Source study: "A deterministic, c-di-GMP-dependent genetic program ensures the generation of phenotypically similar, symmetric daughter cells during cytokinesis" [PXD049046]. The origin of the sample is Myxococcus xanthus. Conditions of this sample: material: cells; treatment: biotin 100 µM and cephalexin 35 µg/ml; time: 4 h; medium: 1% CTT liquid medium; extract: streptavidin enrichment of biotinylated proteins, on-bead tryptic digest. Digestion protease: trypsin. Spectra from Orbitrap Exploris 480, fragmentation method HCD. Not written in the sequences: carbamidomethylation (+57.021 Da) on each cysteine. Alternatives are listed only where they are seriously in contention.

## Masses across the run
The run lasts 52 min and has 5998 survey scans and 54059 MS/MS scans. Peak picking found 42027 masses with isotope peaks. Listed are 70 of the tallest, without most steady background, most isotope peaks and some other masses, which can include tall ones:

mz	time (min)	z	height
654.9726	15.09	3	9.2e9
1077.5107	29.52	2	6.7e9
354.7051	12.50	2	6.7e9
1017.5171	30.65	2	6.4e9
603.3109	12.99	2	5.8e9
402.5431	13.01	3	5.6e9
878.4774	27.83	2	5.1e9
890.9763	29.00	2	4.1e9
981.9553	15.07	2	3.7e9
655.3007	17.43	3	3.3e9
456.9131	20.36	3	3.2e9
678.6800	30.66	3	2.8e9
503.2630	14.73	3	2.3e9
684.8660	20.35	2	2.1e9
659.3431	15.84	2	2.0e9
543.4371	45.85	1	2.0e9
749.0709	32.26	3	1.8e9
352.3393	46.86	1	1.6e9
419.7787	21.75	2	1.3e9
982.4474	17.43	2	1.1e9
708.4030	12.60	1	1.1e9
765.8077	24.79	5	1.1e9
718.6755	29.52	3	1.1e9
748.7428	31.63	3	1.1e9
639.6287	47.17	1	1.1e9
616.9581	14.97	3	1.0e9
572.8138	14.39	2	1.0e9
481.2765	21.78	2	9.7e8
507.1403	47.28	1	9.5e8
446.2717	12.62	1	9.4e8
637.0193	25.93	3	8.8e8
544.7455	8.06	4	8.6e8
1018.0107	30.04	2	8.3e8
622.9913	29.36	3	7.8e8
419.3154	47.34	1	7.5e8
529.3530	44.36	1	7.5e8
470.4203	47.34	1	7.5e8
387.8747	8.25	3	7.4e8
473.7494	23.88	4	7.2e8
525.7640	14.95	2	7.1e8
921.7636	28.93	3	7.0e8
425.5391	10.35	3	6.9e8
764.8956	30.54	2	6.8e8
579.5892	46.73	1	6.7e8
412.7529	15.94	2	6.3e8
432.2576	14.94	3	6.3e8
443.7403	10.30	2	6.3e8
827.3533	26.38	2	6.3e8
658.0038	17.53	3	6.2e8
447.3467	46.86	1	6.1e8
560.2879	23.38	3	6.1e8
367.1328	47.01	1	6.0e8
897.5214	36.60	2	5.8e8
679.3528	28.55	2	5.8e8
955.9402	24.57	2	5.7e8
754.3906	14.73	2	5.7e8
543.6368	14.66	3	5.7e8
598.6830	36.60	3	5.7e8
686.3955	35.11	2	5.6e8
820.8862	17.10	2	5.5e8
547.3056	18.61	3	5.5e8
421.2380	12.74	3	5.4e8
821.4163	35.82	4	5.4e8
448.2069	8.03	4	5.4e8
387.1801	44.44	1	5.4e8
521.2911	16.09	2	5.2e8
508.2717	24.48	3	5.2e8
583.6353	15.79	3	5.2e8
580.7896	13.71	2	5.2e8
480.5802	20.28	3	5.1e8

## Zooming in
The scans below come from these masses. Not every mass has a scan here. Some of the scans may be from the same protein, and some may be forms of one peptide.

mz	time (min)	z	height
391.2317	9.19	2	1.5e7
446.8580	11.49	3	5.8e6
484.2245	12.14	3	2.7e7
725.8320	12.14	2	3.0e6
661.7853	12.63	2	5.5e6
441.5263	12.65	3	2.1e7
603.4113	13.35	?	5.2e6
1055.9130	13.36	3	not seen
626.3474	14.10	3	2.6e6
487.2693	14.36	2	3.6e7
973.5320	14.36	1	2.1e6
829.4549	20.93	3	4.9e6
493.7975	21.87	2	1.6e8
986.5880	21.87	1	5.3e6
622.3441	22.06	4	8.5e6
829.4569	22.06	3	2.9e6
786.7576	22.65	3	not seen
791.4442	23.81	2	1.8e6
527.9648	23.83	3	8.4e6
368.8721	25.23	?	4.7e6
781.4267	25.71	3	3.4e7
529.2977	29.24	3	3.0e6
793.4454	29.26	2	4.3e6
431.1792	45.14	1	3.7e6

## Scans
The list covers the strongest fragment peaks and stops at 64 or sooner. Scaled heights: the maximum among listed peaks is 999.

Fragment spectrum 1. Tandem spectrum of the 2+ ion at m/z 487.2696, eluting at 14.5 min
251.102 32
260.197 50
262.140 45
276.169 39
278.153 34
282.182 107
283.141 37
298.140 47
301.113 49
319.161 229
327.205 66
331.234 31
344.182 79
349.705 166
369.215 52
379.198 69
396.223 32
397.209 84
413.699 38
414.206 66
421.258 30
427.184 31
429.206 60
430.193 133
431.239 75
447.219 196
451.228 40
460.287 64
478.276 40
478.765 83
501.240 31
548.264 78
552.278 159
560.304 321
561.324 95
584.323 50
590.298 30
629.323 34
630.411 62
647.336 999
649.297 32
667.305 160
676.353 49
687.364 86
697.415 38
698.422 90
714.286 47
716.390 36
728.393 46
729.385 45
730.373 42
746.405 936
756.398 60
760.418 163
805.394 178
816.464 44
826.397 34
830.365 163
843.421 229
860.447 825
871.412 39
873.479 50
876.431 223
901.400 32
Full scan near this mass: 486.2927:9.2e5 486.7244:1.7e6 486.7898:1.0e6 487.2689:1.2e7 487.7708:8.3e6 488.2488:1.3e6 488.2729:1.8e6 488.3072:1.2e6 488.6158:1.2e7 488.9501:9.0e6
Top hit: INVSLQGDK
Conf.: 99%
Also possible: none
Source protein: Acetyltransferase component of pyruvate dehydrogenase complex (pdhC, Q1D8Y6)
Explained peaks:
  262.140 y(2)
  301.113 internal QGD
  319.161 y(3)
  327.205 b(3)
  396.223 b(4)-H2O
  397.209 b(4)-NH3
  429.206 y(4)-H2O
  430.193 y(4)-NH3
  447.219 y(4)
  560.304 y(5)
  629.323 y(6)-H2O
  647.336 y(6)
  728.393 y(7)-H2O
  729.385 y(7)-NH3
  746.405 y(7)
  843.421 y(8)-NH3
  860.447 y(8)
Likely interfering peptide: AAYDTFER, charge 2, m/z 486.72; its peaks: y(3) 451.228, y(4) 552.278, y(5) 667.305, y(6) 830.365, y(7) 901.400

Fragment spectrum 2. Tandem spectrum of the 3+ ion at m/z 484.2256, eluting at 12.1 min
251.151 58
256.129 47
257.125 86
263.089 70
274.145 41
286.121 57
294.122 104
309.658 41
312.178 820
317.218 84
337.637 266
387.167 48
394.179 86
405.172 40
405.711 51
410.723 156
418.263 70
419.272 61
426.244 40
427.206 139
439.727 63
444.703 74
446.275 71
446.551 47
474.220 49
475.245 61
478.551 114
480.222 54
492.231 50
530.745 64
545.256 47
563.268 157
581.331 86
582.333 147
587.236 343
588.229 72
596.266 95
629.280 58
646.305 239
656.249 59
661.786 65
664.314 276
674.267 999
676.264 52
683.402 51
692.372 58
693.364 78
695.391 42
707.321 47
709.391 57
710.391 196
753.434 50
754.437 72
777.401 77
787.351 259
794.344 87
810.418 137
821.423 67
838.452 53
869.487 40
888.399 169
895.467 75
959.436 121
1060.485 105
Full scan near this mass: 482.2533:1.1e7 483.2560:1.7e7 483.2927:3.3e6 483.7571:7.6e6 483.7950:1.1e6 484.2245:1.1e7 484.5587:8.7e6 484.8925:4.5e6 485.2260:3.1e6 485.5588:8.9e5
Top hit: KMMTATLSCDHR
Conf.: 99%
Also possible: none
Source protein: Acetyltransferase component of pyruvate dehydrogenase complex (pdhC, Q1D8Y6)
Explained peaks:
  263.089 internal MM
  294.122 y(4) 2+
  312.178 y(2)
  337.637 y(5) 2+
  394.179 y(6) 2+
  427.206 y(3)
  444.703 y(7) 2+
  474.220 b(4)-H2O
  478.551 precursor-NH3 3+
  480.222 y(8) 2+
  492.231 b(4)
  530.745 y(9) 2+
  545.256 b(5)-H2O
  563.268 b(5)
  587.236 y(4)
  596.266 y(10) 2+
  646.305 b(6)-H2O
  661.786 y(11) 2+
  664.314 b(6)
  674.267 y(5)
  777.401 b(7)
  787.351 y(6)
  888.399 y(7)
  959.436 y(8)
  1060.485 y(9)
Likely interfering peptide: AGQQYTLGK, charge 2, m/z 483.26; its peaks: b(3) 257.125, y(3) 317.218, y(4) 418.263, y(5) 581.331, y(6) 709.391

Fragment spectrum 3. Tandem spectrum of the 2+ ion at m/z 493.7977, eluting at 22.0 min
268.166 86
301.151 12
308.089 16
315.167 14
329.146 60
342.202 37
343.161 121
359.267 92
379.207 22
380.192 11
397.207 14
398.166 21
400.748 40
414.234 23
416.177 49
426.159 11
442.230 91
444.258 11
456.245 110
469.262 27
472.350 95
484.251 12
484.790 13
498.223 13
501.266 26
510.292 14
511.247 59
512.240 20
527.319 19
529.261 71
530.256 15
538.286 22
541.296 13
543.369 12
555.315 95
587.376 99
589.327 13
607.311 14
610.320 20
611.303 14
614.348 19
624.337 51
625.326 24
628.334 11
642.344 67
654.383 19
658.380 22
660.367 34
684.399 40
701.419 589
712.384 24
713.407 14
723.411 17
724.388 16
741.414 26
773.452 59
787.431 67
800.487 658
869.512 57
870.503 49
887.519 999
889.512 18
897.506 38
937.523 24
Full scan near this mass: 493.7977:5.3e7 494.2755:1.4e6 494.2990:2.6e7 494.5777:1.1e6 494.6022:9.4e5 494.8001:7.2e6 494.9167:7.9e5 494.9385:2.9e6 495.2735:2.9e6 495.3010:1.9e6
Top hit: VSVNDLIVK
Conf.: 99%
Also possible: none
Source protein: Acetyltransferase component of pyruvate dehydrogenase complex (pdhC, Q1D8Y6)
Explained peaks:
  268.166 b(3)-H2O
  301.151 internal SVN
  329.146 internal VND
  342.202 internal DLI
  343.161 internal NDL
  359.267 y(3)
  400.748 y(7) 2+
  416.177 internal SVND
  442.230 internal VNDL
  456.245 internal NDLI
  472.350 y(4)
  484.790 precursor-H2O 2+
  498.223 b(5)-NH3
  587.376 y(5)
  610.320 b(6)-H2O
  611.303 b(6)-NH3
  628.334 b(6)
  684.399 y(6)-NH3
  701.419 y(6)
  724.388 b(7)-NH3
  741.414 b(7)
  800.487 y(7)
  869.512 y(8)-H2O
  887.519 y(8)

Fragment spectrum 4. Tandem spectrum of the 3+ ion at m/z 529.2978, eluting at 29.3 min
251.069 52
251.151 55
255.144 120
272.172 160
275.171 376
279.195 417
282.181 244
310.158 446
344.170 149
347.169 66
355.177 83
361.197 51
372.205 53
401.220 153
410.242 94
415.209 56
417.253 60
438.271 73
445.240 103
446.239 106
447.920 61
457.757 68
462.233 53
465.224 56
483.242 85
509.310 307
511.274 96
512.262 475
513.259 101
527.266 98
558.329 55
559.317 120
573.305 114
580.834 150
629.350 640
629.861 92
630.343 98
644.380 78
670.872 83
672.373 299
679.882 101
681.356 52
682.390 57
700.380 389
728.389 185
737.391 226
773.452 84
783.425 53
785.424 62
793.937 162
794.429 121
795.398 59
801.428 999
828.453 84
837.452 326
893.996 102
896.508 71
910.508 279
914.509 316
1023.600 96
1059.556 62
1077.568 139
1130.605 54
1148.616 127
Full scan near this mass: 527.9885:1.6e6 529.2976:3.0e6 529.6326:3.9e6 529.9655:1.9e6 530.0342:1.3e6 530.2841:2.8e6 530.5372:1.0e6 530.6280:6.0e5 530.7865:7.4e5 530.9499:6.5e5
Top hit: VGAPIAYLTAK(+226.08)GAK
Conf.: 90%
Also possible: none
Source protein: Acetyltransferase component of pyruvate dehydrogenase complex (pdhC, Q1D8Y6)
Explained peaks:
  275.171 y(3)
  282.181 internal API
  401.220 y(6) 2+
  438.271 b(5)
  457.757 y(7) 2+
  483.242 internal AK(+226.08)G
  509.310 b(6)
  527.266 internal TAK(+226.08)
  558.329 internal PIAYL
  629.350 y(4)
  644.380 a(7)
  670.872 y(11)-H2O 2+
  672.373 b(7)
  679.882 y(11) 2+
  700.380 y(5)
  783.425 y(6)-H2O
  801.428 y(6)
  896.508 y(7)-H2O
  914.509 y(7)
  1059.556 y(8)-H2O
  1077.568 y(8)
  1130.605 y(9)-H2O
  1148.616 y(9)

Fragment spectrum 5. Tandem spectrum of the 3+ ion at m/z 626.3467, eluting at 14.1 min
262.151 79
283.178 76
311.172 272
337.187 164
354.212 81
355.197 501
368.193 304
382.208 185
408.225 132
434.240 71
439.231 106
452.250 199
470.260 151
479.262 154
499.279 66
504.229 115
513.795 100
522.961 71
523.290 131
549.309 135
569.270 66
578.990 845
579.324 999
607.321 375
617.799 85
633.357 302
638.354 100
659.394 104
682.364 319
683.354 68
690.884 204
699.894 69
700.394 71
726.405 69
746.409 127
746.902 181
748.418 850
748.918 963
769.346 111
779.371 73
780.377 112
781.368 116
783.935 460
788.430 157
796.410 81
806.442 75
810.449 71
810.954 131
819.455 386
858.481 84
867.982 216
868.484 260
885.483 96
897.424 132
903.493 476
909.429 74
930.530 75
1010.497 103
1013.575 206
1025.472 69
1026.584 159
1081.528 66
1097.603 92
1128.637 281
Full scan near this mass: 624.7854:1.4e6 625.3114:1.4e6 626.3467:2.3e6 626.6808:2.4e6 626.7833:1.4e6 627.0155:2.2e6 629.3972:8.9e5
Top hit: AAPAAPAAQPKPPAPAPEKP
Conf.: 99%
Also possible: none
Source protein: Acetyltransferase component of pyruvate dehydrogenase complex (pdhC, Q1D8Y6)
Explained peaks:
  262.151 y(5)-H2O 2+
  283.178 a(4)
  311.172 b(4)
  337.187 internal PAAP
  354.212 a(5)
  355.197 y(7) 2+
  368.193 internal PAAQ
  382.208 b(5)
  408.225 internal PAAPA
  434.240 internal PPAPA
  452.250 y(9) 2+
  470.260 y(4)
  479.262 b(6)
  523.290 y(5)-H2O
  578.990 y(18) 3+
  579.324 y(18) 3+ isotope
  638.354 y(6)
  690.884 y(14)-H2O 2+
  699.894 y(14) 2+
  700.394 y(14) 2+ isotope
  748.418 y(15) 2+
  748.918 y(15) 2+ isotope
  783.935 y(16) 2+
  788.430 y(8)-H2O
  806.442 y(8)
  810.449 y(17)-H2O 2+
  810.954 y(17)-H2O 2+ isotope
  819.455 y(17) 2+
  867.982 y(18) 2+
  868.484 y(18) 2+ isotope
  885.483 y(9)-H2O
  903.493 y(9)
  1013.575 y(10)-H2O
  1128.637 y(11)

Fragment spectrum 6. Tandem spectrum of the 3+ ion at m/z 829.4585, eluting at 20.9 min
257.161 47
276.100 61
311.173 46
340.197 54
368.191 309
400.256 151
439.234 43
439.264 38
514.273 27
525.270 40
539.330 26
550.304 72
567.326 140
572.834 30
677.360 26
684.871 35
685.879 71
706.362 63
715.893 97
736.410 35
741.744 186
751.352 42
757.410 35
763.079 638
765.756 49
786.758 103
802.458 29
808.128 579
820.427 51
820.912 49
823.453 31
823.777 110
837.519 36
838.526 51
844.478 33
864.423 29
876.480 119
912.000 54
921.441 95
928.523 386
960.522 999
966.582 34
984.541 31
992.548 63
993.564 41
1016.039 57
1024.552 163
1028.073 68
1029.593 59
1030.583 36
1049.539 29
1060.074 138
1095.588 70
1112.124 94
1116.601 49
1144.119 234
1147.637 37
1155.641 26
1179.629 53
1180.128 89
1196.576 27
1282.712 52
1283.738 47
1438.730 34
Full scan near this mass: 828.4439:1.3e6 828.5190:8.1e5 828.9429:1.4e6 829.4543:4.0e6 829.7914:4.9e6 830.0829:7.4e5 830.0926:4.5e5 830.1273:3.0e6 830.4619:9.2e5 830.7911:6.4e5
Top hit: KAPAAQPAPGVRPEPTVLPLSSM(+15.99)R
Conf.: 90%
Also possible: none
Source protein: Acetyltransferase component of pyruvate dehydrogenase complex (pdhC, Q1D8Y6)
Explained peaks:
  311.173 internal APAA
  368.191 internal PAAQ
  439.264 b(5)
  539.330 a(6)
  550.304 b(6)-NH3
  567.326 b(6)
  572.834 b(12) 2+
  677.360 b(14)-NH3 2+
  685.879 b(14) 2+
  706.362 y(6)
  763.079 y(22) 3+
  786.758 y(23) 3+
  808.128 precursor-CH4SO 3+
  823.453 precursor-H2O 3+
  823.777 precursor-NH3 3+
  844.478 y(16)-CH4SO 2+
  876.480 y(16) 2+
  912.000 y(17) 2+
  928.523 y(18)-CH4SO 2+
  960.522 y(18) 2+
  992.548 y(19)-CH4SO 2+
  1016.039 y(19)-NH3 2+
  1024.552 y(19) 2+
  1028.073 y(20)-CH4SO 2+
  1030.583 b(21)-H2O 2+
  1060.074 y(20) 2+
  1095.588 y(21) 2+
  1112.124 y(22)-CH4SO 2+
  1116.601 y(10)
  1144.119 y(22) 2+
  1147.637 b(23)-H2O 2+
  1179.629 y(23) 2+
  1180.128 y(23) 2+ isotope

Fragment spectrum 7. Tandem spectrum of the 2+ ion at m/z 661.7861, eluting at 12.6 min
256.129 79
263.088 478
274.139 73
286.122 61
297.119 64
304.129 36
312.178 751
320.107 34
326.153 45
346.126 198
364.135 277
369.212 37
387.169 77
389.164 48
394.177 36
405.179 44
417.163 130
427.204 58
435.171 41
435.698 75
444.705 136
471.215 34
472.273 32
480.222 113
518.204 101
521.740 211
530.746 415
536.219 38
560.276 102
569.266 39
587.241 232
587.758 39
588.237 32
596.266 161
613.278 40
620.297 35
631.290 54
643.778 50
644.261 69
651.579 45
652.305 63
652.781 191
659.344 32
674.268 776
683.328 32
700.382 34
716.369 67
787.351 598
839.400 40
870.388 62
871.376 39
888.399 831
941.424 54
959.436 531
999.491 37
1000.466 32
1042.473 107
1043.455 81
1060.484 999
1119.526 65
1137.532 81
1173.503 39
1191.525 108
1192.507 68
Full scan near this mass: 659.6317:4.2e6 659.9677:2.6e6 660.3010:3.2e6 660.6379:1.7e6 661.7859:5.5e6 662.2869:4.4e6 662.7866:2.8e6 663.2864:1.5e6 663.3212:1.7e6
Compared with scan 2, this peptide measures about 128.10 Da lighter. Recurring here: scan 2's y(6) 2+, y(7), y(7) 2+, y(8), y(8) 2+, y(9), y(9) 2+ and y(10) 2+. Shifted by that mass: that scan's b(4) to 364.135 (b(3) here), b(5) to 435.171 (b(4) here), b(6) to 536.219 (b(5) here).
Top hit: MMTATLSCDHR
Conf.: 99%
Also possible: none
Source protein: Acetyltransferase component of pyruvate dehydrogenase complex (pdhC, Q1D8Y6)
Explained peaks:
  256.129 internal TAT-H2O
  263.088 b(2)
  274.139 internal TAT
  312.178 y(2)
  346.126 b(3)-H2O
  364.135 b(3)
  394.177 y(6) 2+
  405.179 internal MTAT
  417.163 b(4)-H2O
  427.204 y(3)
  435.171 b(4)
  435.698 y(7)-H2O 2+
  444.705 y(7) 2+
  471.215 y(8)-H2O 2+
  480.222 y(8) 2+
  521.740 y(9)-H2O 2+
  530.746 y(9) 2+
  536.219 b(5)
  587.241 y(4)
  587.758 y(10)-NH3 2+
  596.266 y(10) 2+
  631.290 b(6)-H2O
  652.781 precursor-H2O 2+
  674.268 y(5)
  787.351 y(6)
  870.388 y(7)-H2O
  871.376 y(7)-NH3
  888.399 y(7)
  941.424 y(8)-H2O
  959.436 y(8)
  1042.473 y(9)-H2O
  1043.455 y(9)-NH3
  1060.484 y(9)
  1191.525 y(10)

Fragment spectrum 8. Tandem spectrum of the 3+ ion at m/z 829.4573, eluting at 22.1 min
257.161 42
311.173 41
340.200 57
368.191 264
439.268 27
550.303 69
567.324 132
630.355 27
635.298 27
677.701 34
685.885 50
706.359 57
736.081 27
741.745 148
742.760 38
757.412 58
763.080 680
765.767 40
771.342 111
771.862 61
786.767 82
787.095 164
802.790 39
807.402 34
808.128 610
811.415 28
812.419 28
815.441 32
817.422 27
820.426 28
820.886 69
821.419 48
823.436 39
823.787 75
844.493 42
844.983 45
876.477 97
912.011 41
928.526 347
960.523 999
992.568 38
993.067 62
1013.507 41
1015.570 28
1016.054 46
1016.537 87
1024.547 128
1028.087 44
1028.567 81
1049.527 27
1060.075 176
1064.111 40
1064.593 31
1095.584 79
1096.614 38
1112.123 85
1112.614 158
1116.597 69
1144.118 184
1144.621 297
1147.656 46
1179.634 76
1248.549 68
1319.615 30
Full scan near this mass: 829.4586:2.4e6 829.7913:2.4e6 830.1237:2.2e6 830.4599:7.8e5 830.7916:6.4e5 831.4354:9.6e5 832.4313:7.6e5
Same precursor as scan 6. Recurring here: that scan's y(17) 2+, y(18) 2+, y(19) 2+, y(20) 2+, y(21) 2+, y(22) 2+, y(22) 3+ and y(23) 2+.
Top hit: KAPAAQPAPGVRPEPTVLPLSSM(+15.99)R
Conf.: 90%
Also possible: none
Source protein: Acetyltransferase component of pyruvate dehydrogenase complex (pdhC, Q1D8Y6)
Explained peaks:
  311.173 internal APAA
  368.191 internal PAAQ
  439.268 b(5)
  550.303 b(6)-NH3
  567.324 b(6)
  685.885 b(14) 2+
  706.359 y(6)
  763.080 y(22) 3+
  808.128 precursor-CH4SO 3+
  815.441 b(9)-NH3
  823.787 precursor-NH3 3+
  876.477 y(16) 2+
  912.011 y(17) 2+
  928.526 y(18)-CH4SO 2+
  960.523 y(18) 2+
  1016.054 y(19)-NH3 2+
  1024.547 y(19) 2+
  1060.075 y(20) 2+
  1095.584 y(21) 2+
  1112.123 y(22)-CH4SO 2+
  1116.597 y(10)
  1144.118 y(22) 2+
  1144.621 y(22) 2+ isotope
  1179.634 y(23) 2+

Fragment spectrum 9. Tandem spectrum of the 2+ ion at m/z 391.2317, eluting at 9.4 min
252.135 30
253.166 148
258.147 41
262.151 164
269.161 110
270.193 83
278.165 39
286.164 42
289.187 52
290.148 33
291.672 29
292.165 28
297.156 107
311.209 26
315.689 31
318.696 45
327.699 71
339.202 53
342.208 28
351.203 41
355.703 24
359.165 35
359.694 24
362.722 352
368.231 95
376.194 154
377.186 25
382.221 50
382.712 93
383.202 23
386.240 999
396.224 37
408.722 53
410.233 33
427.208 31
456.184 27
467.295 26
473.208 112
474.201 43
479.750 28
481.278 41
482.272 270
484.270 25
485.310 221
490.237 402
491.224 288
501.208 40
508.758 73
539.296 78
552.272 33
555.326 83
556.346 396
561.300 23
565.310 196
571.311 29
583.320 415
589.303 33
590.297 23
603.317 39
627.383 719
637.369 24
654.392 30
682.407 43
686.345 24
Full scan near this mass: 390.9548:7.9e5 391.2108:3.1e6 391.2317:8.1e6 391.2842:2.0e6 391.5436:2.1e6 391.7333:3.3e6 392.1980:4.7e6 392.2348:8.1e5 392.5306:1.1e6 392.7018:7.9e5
Top hit: GPAAVPAAK
Conf.: 99%
Also possible: none
Source protein: Acetyltransferase component of pyruvate dehydrogenase complex (pdhC, Q1D8Y6)
Explained peaks:
  269.161 a(4)
  289.187 y(3)
  297.156 b(4)
  339.202 internal PAAV
  362.722 y(8) 2+
  368.231 y(4)-H2O
  386.240 y(4)
  396.224 b(5)
  485.310 y(5)
  556.346 y(6)
  627.383 y(7)
Likely interfering peptide: LRPDTVNNSR, charge 3, m/z 391.21; its peaks: y(2) 262.151, b(2) 270.193, y(3) 376.194, b(4) 482.272, y(4) 490.237, b(5) 583.320, y(5) 589.303

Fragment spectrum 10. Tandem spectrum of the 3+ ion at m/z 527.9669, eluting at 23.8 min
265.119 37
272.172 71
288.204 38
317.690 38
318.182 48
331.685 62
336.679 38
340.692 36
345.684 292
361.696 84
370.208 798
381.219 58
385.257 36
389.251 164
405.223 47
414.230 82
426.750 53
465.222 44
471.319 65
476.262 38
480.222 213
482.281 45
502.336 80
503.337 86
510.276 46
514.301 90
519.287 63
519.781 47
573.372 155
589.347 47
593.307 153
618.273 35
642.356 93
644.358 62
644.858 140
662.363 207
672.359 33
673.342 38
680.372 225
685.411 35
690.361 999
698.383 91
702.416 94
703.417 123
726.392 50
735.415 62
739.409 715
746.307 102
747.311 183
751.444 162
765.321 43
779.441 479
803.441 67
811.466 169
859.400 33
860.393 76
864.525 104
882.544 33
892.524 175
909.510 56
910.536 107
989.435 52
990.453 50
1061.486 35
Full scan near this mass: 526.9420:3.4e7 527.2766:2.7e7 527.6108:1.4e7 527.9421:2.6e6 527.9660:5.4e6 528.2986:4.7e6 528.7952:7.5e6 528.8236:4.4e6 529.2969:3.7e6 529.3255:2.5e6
Top hit: VRPEPTVLPLSSMR
Conf.: 90%
Also possible: none
Source protein: Acetyltransferase component of pyruvate dehydrogenase complex (pdhC, Q1D8Y6)
Explained peaks:
  331.685 b(6)-H2O 2+
  336.679 y(6)-H2O 2+
  340.692 b(6) 2+
  345.684 y(6) 2+
  381.219 b(7)-H2O 2+
  480.222 y(4)
  593.307 y(5)
  662.363 b(6)-H2O
  680.372 b(6)
  690.361 y(6)
  751.444 a(7)
  779.441 b(7)
  803.441 y(7)
  864.525 a(8)
  892.524 b(8)

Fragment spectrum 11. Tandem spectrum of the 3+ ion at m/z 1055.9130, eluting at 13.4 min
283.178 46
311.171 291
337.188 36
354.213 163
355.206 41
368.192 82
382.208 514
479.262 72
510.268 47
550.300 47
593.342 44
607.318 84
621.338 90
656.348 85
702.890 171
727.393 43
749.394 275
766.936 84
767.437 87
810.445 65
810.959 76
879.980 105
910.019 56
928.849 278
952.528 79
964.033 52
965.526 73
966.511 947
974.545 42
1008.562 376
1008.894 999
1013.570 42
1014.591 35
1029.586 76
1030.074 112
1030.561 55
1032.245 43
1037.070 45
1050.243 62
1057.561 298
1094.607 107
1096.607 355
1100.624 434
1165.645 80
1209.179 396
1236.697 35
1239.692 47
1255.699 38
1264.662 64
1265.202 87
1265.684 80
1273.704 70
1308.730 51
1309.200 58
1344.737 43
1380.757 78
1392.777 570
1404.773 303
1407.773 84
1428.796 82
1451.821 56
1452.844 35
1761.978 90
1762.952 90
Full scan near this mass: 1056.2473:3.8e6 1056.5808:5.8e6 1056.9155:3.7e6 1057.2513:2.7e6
Compared with scan 5, this peptide measures about 1288.70 Da heavier. Shared peaks include that scan's b(4), b(5) and b(6). Shifted by that mass, divided by the ion's charge: that scan's y(9) 2+ to 1096.607 (y(24) 2+ here), y(15) 2+ to 1392.777 (y(30) 2+ here), y(18) 3+ to 1008.562 (y(33) 3+ here).
Top hit: AAPAAPAAQPKPPAPAPEKPAAAKPAAAPAQAGGR
Conf.: 99%
Also possible: none
Source protein: Acetyltransferase component of pyruvate dehydrogenase complex (pdhC, Q1D8Y6)
Explained peaks:
  283.178 a(4)
  311.171 b(4)
  337.188 internal PAAP
  354.213 a(5)
  368.192 internal PAAQ
  382.208 b(5)
  479.262 b(6)
  550.300 b(7)
  593.342 a(8)
  621.338 b(8)
  656.348 y(7)
  702.890 y(16) 2+
  727.393 y(8)
  749.394 b(9)
  766.936 y(17) 2+
  767.437 y(17) 2+ isotope
  879.980 y(19) 2+
  964.033 y(21) 2+
  965.526 b(21) 2+
  966.511 y(11)
  974.545 b(11)
  1008.562 y(33) 3+
  1008.894 y(33) 3+ isotope
  1050.243 precursor-NH3 3+
  1094.607 y(12)
  1096.607 y(24) 2+
  1100.624 b(24) 2+
  1165.645 y(13)
  1209.179 y(26) 2+
  1236.697 y(14)
  1239.692 b(14)
  1255.699 b(28) 2+
  1308.730 y(28) 2+
  1392.777 y(30) 2+
  1404.773 y(16)
  1407.773 b(16)
  1761.978 b(19)

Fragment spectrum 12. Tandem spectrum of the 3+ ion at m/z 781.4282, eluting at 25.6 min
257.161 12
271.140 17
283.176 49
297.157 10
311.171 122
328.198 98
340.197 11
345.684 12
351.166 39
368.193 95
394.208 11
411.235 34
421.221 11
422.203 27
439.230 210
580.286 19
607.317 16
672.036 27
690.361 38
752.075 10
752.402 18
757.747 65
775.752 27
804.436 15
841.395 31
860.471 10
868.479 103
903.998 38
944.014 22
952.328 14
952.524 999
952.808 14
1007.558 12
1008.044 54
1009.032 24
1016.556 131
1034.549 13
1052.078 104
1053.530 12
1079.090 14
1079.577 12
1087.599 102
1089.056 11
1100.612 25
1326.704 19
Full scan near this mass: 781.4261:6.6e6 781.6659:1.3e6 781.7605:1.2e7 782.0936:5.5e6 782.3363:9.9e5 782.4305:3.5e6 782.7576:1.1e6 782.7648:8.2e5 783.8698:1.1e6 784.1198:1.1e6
Top hit: APAAQPAPGVRPEPTVLPLSSMR
Conf.: 99%
Also possible: none
Source protein: Acetyltransferase component of pyruvate dehydrogenase complex (pdhC, Q1D8Y6)
Explained peaks:
  271.140 internal AAQ
  283.176 a(4)
  297.157 y(5) 2+
  311.171 b(4)
  345.684 y(6) 2+
  368.193 internal PAAQ
  394.208 internal QPAP
  411.235 a(5)
  421.221 b(5)-H2O
  422.203 b(5)-NH3
  439.230 b(5)
  607.317 b(7)
  690.361 y(6)
  757.747 y(22) 3+
  775.752 precursor-NH3 3+
  868.479 y(16) 2+
  903.998 y(17) 2+
  944.014 y(18)-NH3 2+
  952.524 y(18) 2+
  1008.044 y(19)-NH3 2+
  1016.556 b(11)
  1052.078 y(20) 2+
  1087.599 y(21) 2+
  1100.612 y(10)
  1326.704 y(12)

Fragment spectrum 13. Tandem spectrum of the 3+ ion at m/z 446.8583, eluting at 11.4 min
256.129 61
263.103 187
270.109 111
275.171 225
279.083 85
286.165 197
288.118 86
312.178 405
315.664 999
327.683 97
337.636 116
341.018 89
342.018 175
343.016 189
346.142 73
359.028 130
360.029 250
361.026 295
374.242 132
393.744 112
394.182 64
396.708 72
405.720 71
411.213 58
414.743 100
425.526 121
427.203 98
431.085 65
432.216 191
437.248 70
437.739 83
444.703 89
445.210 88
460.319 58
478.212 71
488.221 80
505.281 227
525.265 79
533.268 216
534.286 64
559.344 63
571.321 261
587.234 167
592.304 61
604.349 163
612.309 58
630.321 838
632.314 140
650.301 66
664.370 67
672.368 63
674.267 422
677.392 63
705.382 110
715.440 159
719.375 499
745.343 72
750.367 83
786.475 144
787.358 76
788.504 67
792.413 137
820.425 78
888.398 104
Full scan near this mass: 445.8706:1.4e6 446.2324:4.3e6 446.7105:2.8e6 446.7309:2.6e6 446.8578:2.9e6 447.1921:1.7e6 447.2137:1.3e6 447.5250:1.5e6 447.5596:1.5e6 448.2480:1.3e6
Top hit: MM(+15.99)TATLSCDHR
Conf.: 50%
Also possible: M(+15.99)MTATLSCDHR (prob. 50%)
Source protein: Acetyltransferase component of pyruvate dehydrogenase complex (pdhC, Q1D8Y6)
Explained peaks, taking the likeliest candidate:
  279.083 b(2)
  312.178 y(2)
  337.636 y(5) 2+
  394.182 y(6) 2+
  425.526 precursor-CH4SO 3+
  427.203 y(3)
  444.703 y(7) 2+
  488.221 b(5)-CH4SO
  587.234 y(4)
  674.267 y(5)
  787.358 y(6)
  888.398 y(7)
Likely interfering peptide: ATDVMVAGK, charge 2, m/z 446.23; its peaks: y(3) 275.171, b(3) 288.118, y(4) 374.242, y(5) 505.281, y(6) 604.349, y(7) 719.375, y(8) 820.425

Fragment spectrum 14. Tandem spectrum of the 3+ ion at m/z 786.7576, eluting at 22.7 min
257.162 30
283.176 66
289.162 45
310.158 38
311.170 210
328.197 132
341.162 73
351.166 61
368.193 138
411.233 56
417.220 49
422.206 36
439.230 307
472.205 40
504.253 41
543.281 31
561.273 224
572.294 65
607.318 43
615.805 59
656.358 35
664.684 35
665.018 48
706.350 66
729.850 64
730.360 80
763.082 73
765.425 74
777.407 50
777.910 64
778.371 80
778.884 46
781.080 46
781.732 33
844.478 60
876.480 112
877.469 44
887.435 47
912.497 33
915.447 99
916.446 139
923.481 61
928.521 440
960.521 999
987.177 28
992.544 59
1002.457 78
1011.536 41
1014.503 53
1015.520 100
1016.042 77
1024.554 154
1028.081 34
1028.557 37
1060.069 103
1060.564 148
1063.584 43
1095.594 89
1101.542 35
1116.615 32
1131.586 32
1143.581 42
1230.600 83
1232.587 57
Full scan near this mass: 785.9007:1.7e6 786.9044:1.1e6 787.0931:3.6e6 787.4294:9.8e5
Against scan 12, the neutral mass is about 15.99 Da heavier. Shared peaks include that scan's b(4), b(5) and b(7). Shifted by that mass, divided by the ion's charge: that scan's y(6) to 706.350, y(10) to 1116.615, y(16) 2+ to 876.480, y(18) 2+ to 960.521, y(20) 2+ to 1060.069.
Top hit: APAAQPAPGVRPEPTVLPLSSM(+15.99)R
Conf.: 90%
Also possible: none
Source protein: Acetyltransferase component of pyruvate dehydrogenase complex (pdhC, Q1D8Y6)
Explained peaks:
  283.176 a(4)
  311.170 b(4)
  368.193 internal PAAQ
  411.233 a(5)
  422.206 b(5)-NH3
  439.230 b(5)
  607.318 b(7)
  706.350 y(6)
  763.082 y(22) 3+
  765.425 precursor-CH4SO 3+
  781.080 precursor-NH3 3+
  844.478 y(16)-CH4SO 2+
  876.480 y(16) 2+
  928.521 y(18)-CH4SO 2+
  960.521 y(18) 2+
  1016.042 y(19)-NH3 2+
  1024.554 y(19) 2+
  1060.069 y(20) 2+
  1060.564 y(20) 2+ isotope
  1063.584 y(21)-CH4SO 2+
  1095.594 y(21) 2+
  1116.615 y(10)

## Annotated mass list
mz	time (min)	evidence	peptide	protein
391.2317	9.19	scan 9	GPAAVPAAK	pdhC
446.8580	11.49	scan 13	MM(+15.99)TATLSCDHR (site uncertain)	pdhC
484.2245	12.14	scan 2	KMMTATLSCDHR	pdhC
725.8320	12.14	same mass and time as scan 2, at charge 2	KMMTATLSCDHR	pdhC
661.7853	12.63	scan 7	MMTATLSCDHR	pdhC
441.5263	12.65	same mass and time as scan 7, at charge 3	MMTATLSCDHR	pdhC
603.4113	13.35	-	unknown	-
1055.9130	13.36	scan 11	AAPAAPAAQPKPPAPAPEKPAAAKPAAAPAQAGGR	pdhC
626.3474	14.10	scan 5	AAPAAPAAQPKPPAPAPEKP	pdhC
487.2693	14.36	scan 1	INVSLQGDK	pdhC
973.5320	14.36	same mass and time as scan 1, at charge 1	INVSLQGDK	pdhC
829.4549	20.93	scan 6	KAPAAQPAPGVRPEPTVLPLSSM(+15.99)R	pdhC
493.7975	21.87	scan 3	VSVNDLIVK	pdhC
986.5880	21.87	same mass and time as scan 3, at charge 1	VSVNDLIVK	pdhC
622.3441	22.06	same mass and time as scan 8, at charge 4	KAPAAQPAPGVRPEPTVLPLSSM(+15.99)R	pdhC
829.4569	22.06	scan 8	KAPAAQPAPGVRPEPTVLPLSSM(+15.99)R	pdhC
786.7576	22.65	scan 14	APAAQPAPGVRPEPTVLPLSSM(+15.99)R	pdhC
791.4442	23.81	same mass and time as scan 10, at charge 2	VRPEPTVLPLSSMR	pdhC
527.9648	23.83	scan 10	VRPEPTVLPLSSMR	pdhC
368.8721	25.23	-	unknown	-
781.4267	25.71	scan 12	APAAQPAPGVRPEPTVLPLSSMR	pdhC
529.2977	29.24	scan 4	VGAPIAYLTAK(+226.08)GAK	pdhC
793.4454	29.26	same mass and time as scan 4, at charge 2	VGAPIAYLTAK(+226.08)GAK	pdhC
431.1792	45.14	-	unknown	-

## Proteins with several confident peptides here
- Scans 1, 2, 3, 4, 5, 6, 7, 8, 9, 10, 11, 12, 13 and 14: 11 peptides of Acetyltransferase component of pyruvate dehydrogenase complex (pdhC, Q1D8Y6). These scans cover residues 191-239, 282-314, 356-364, 376-384 and 490-501 of its 527 residues.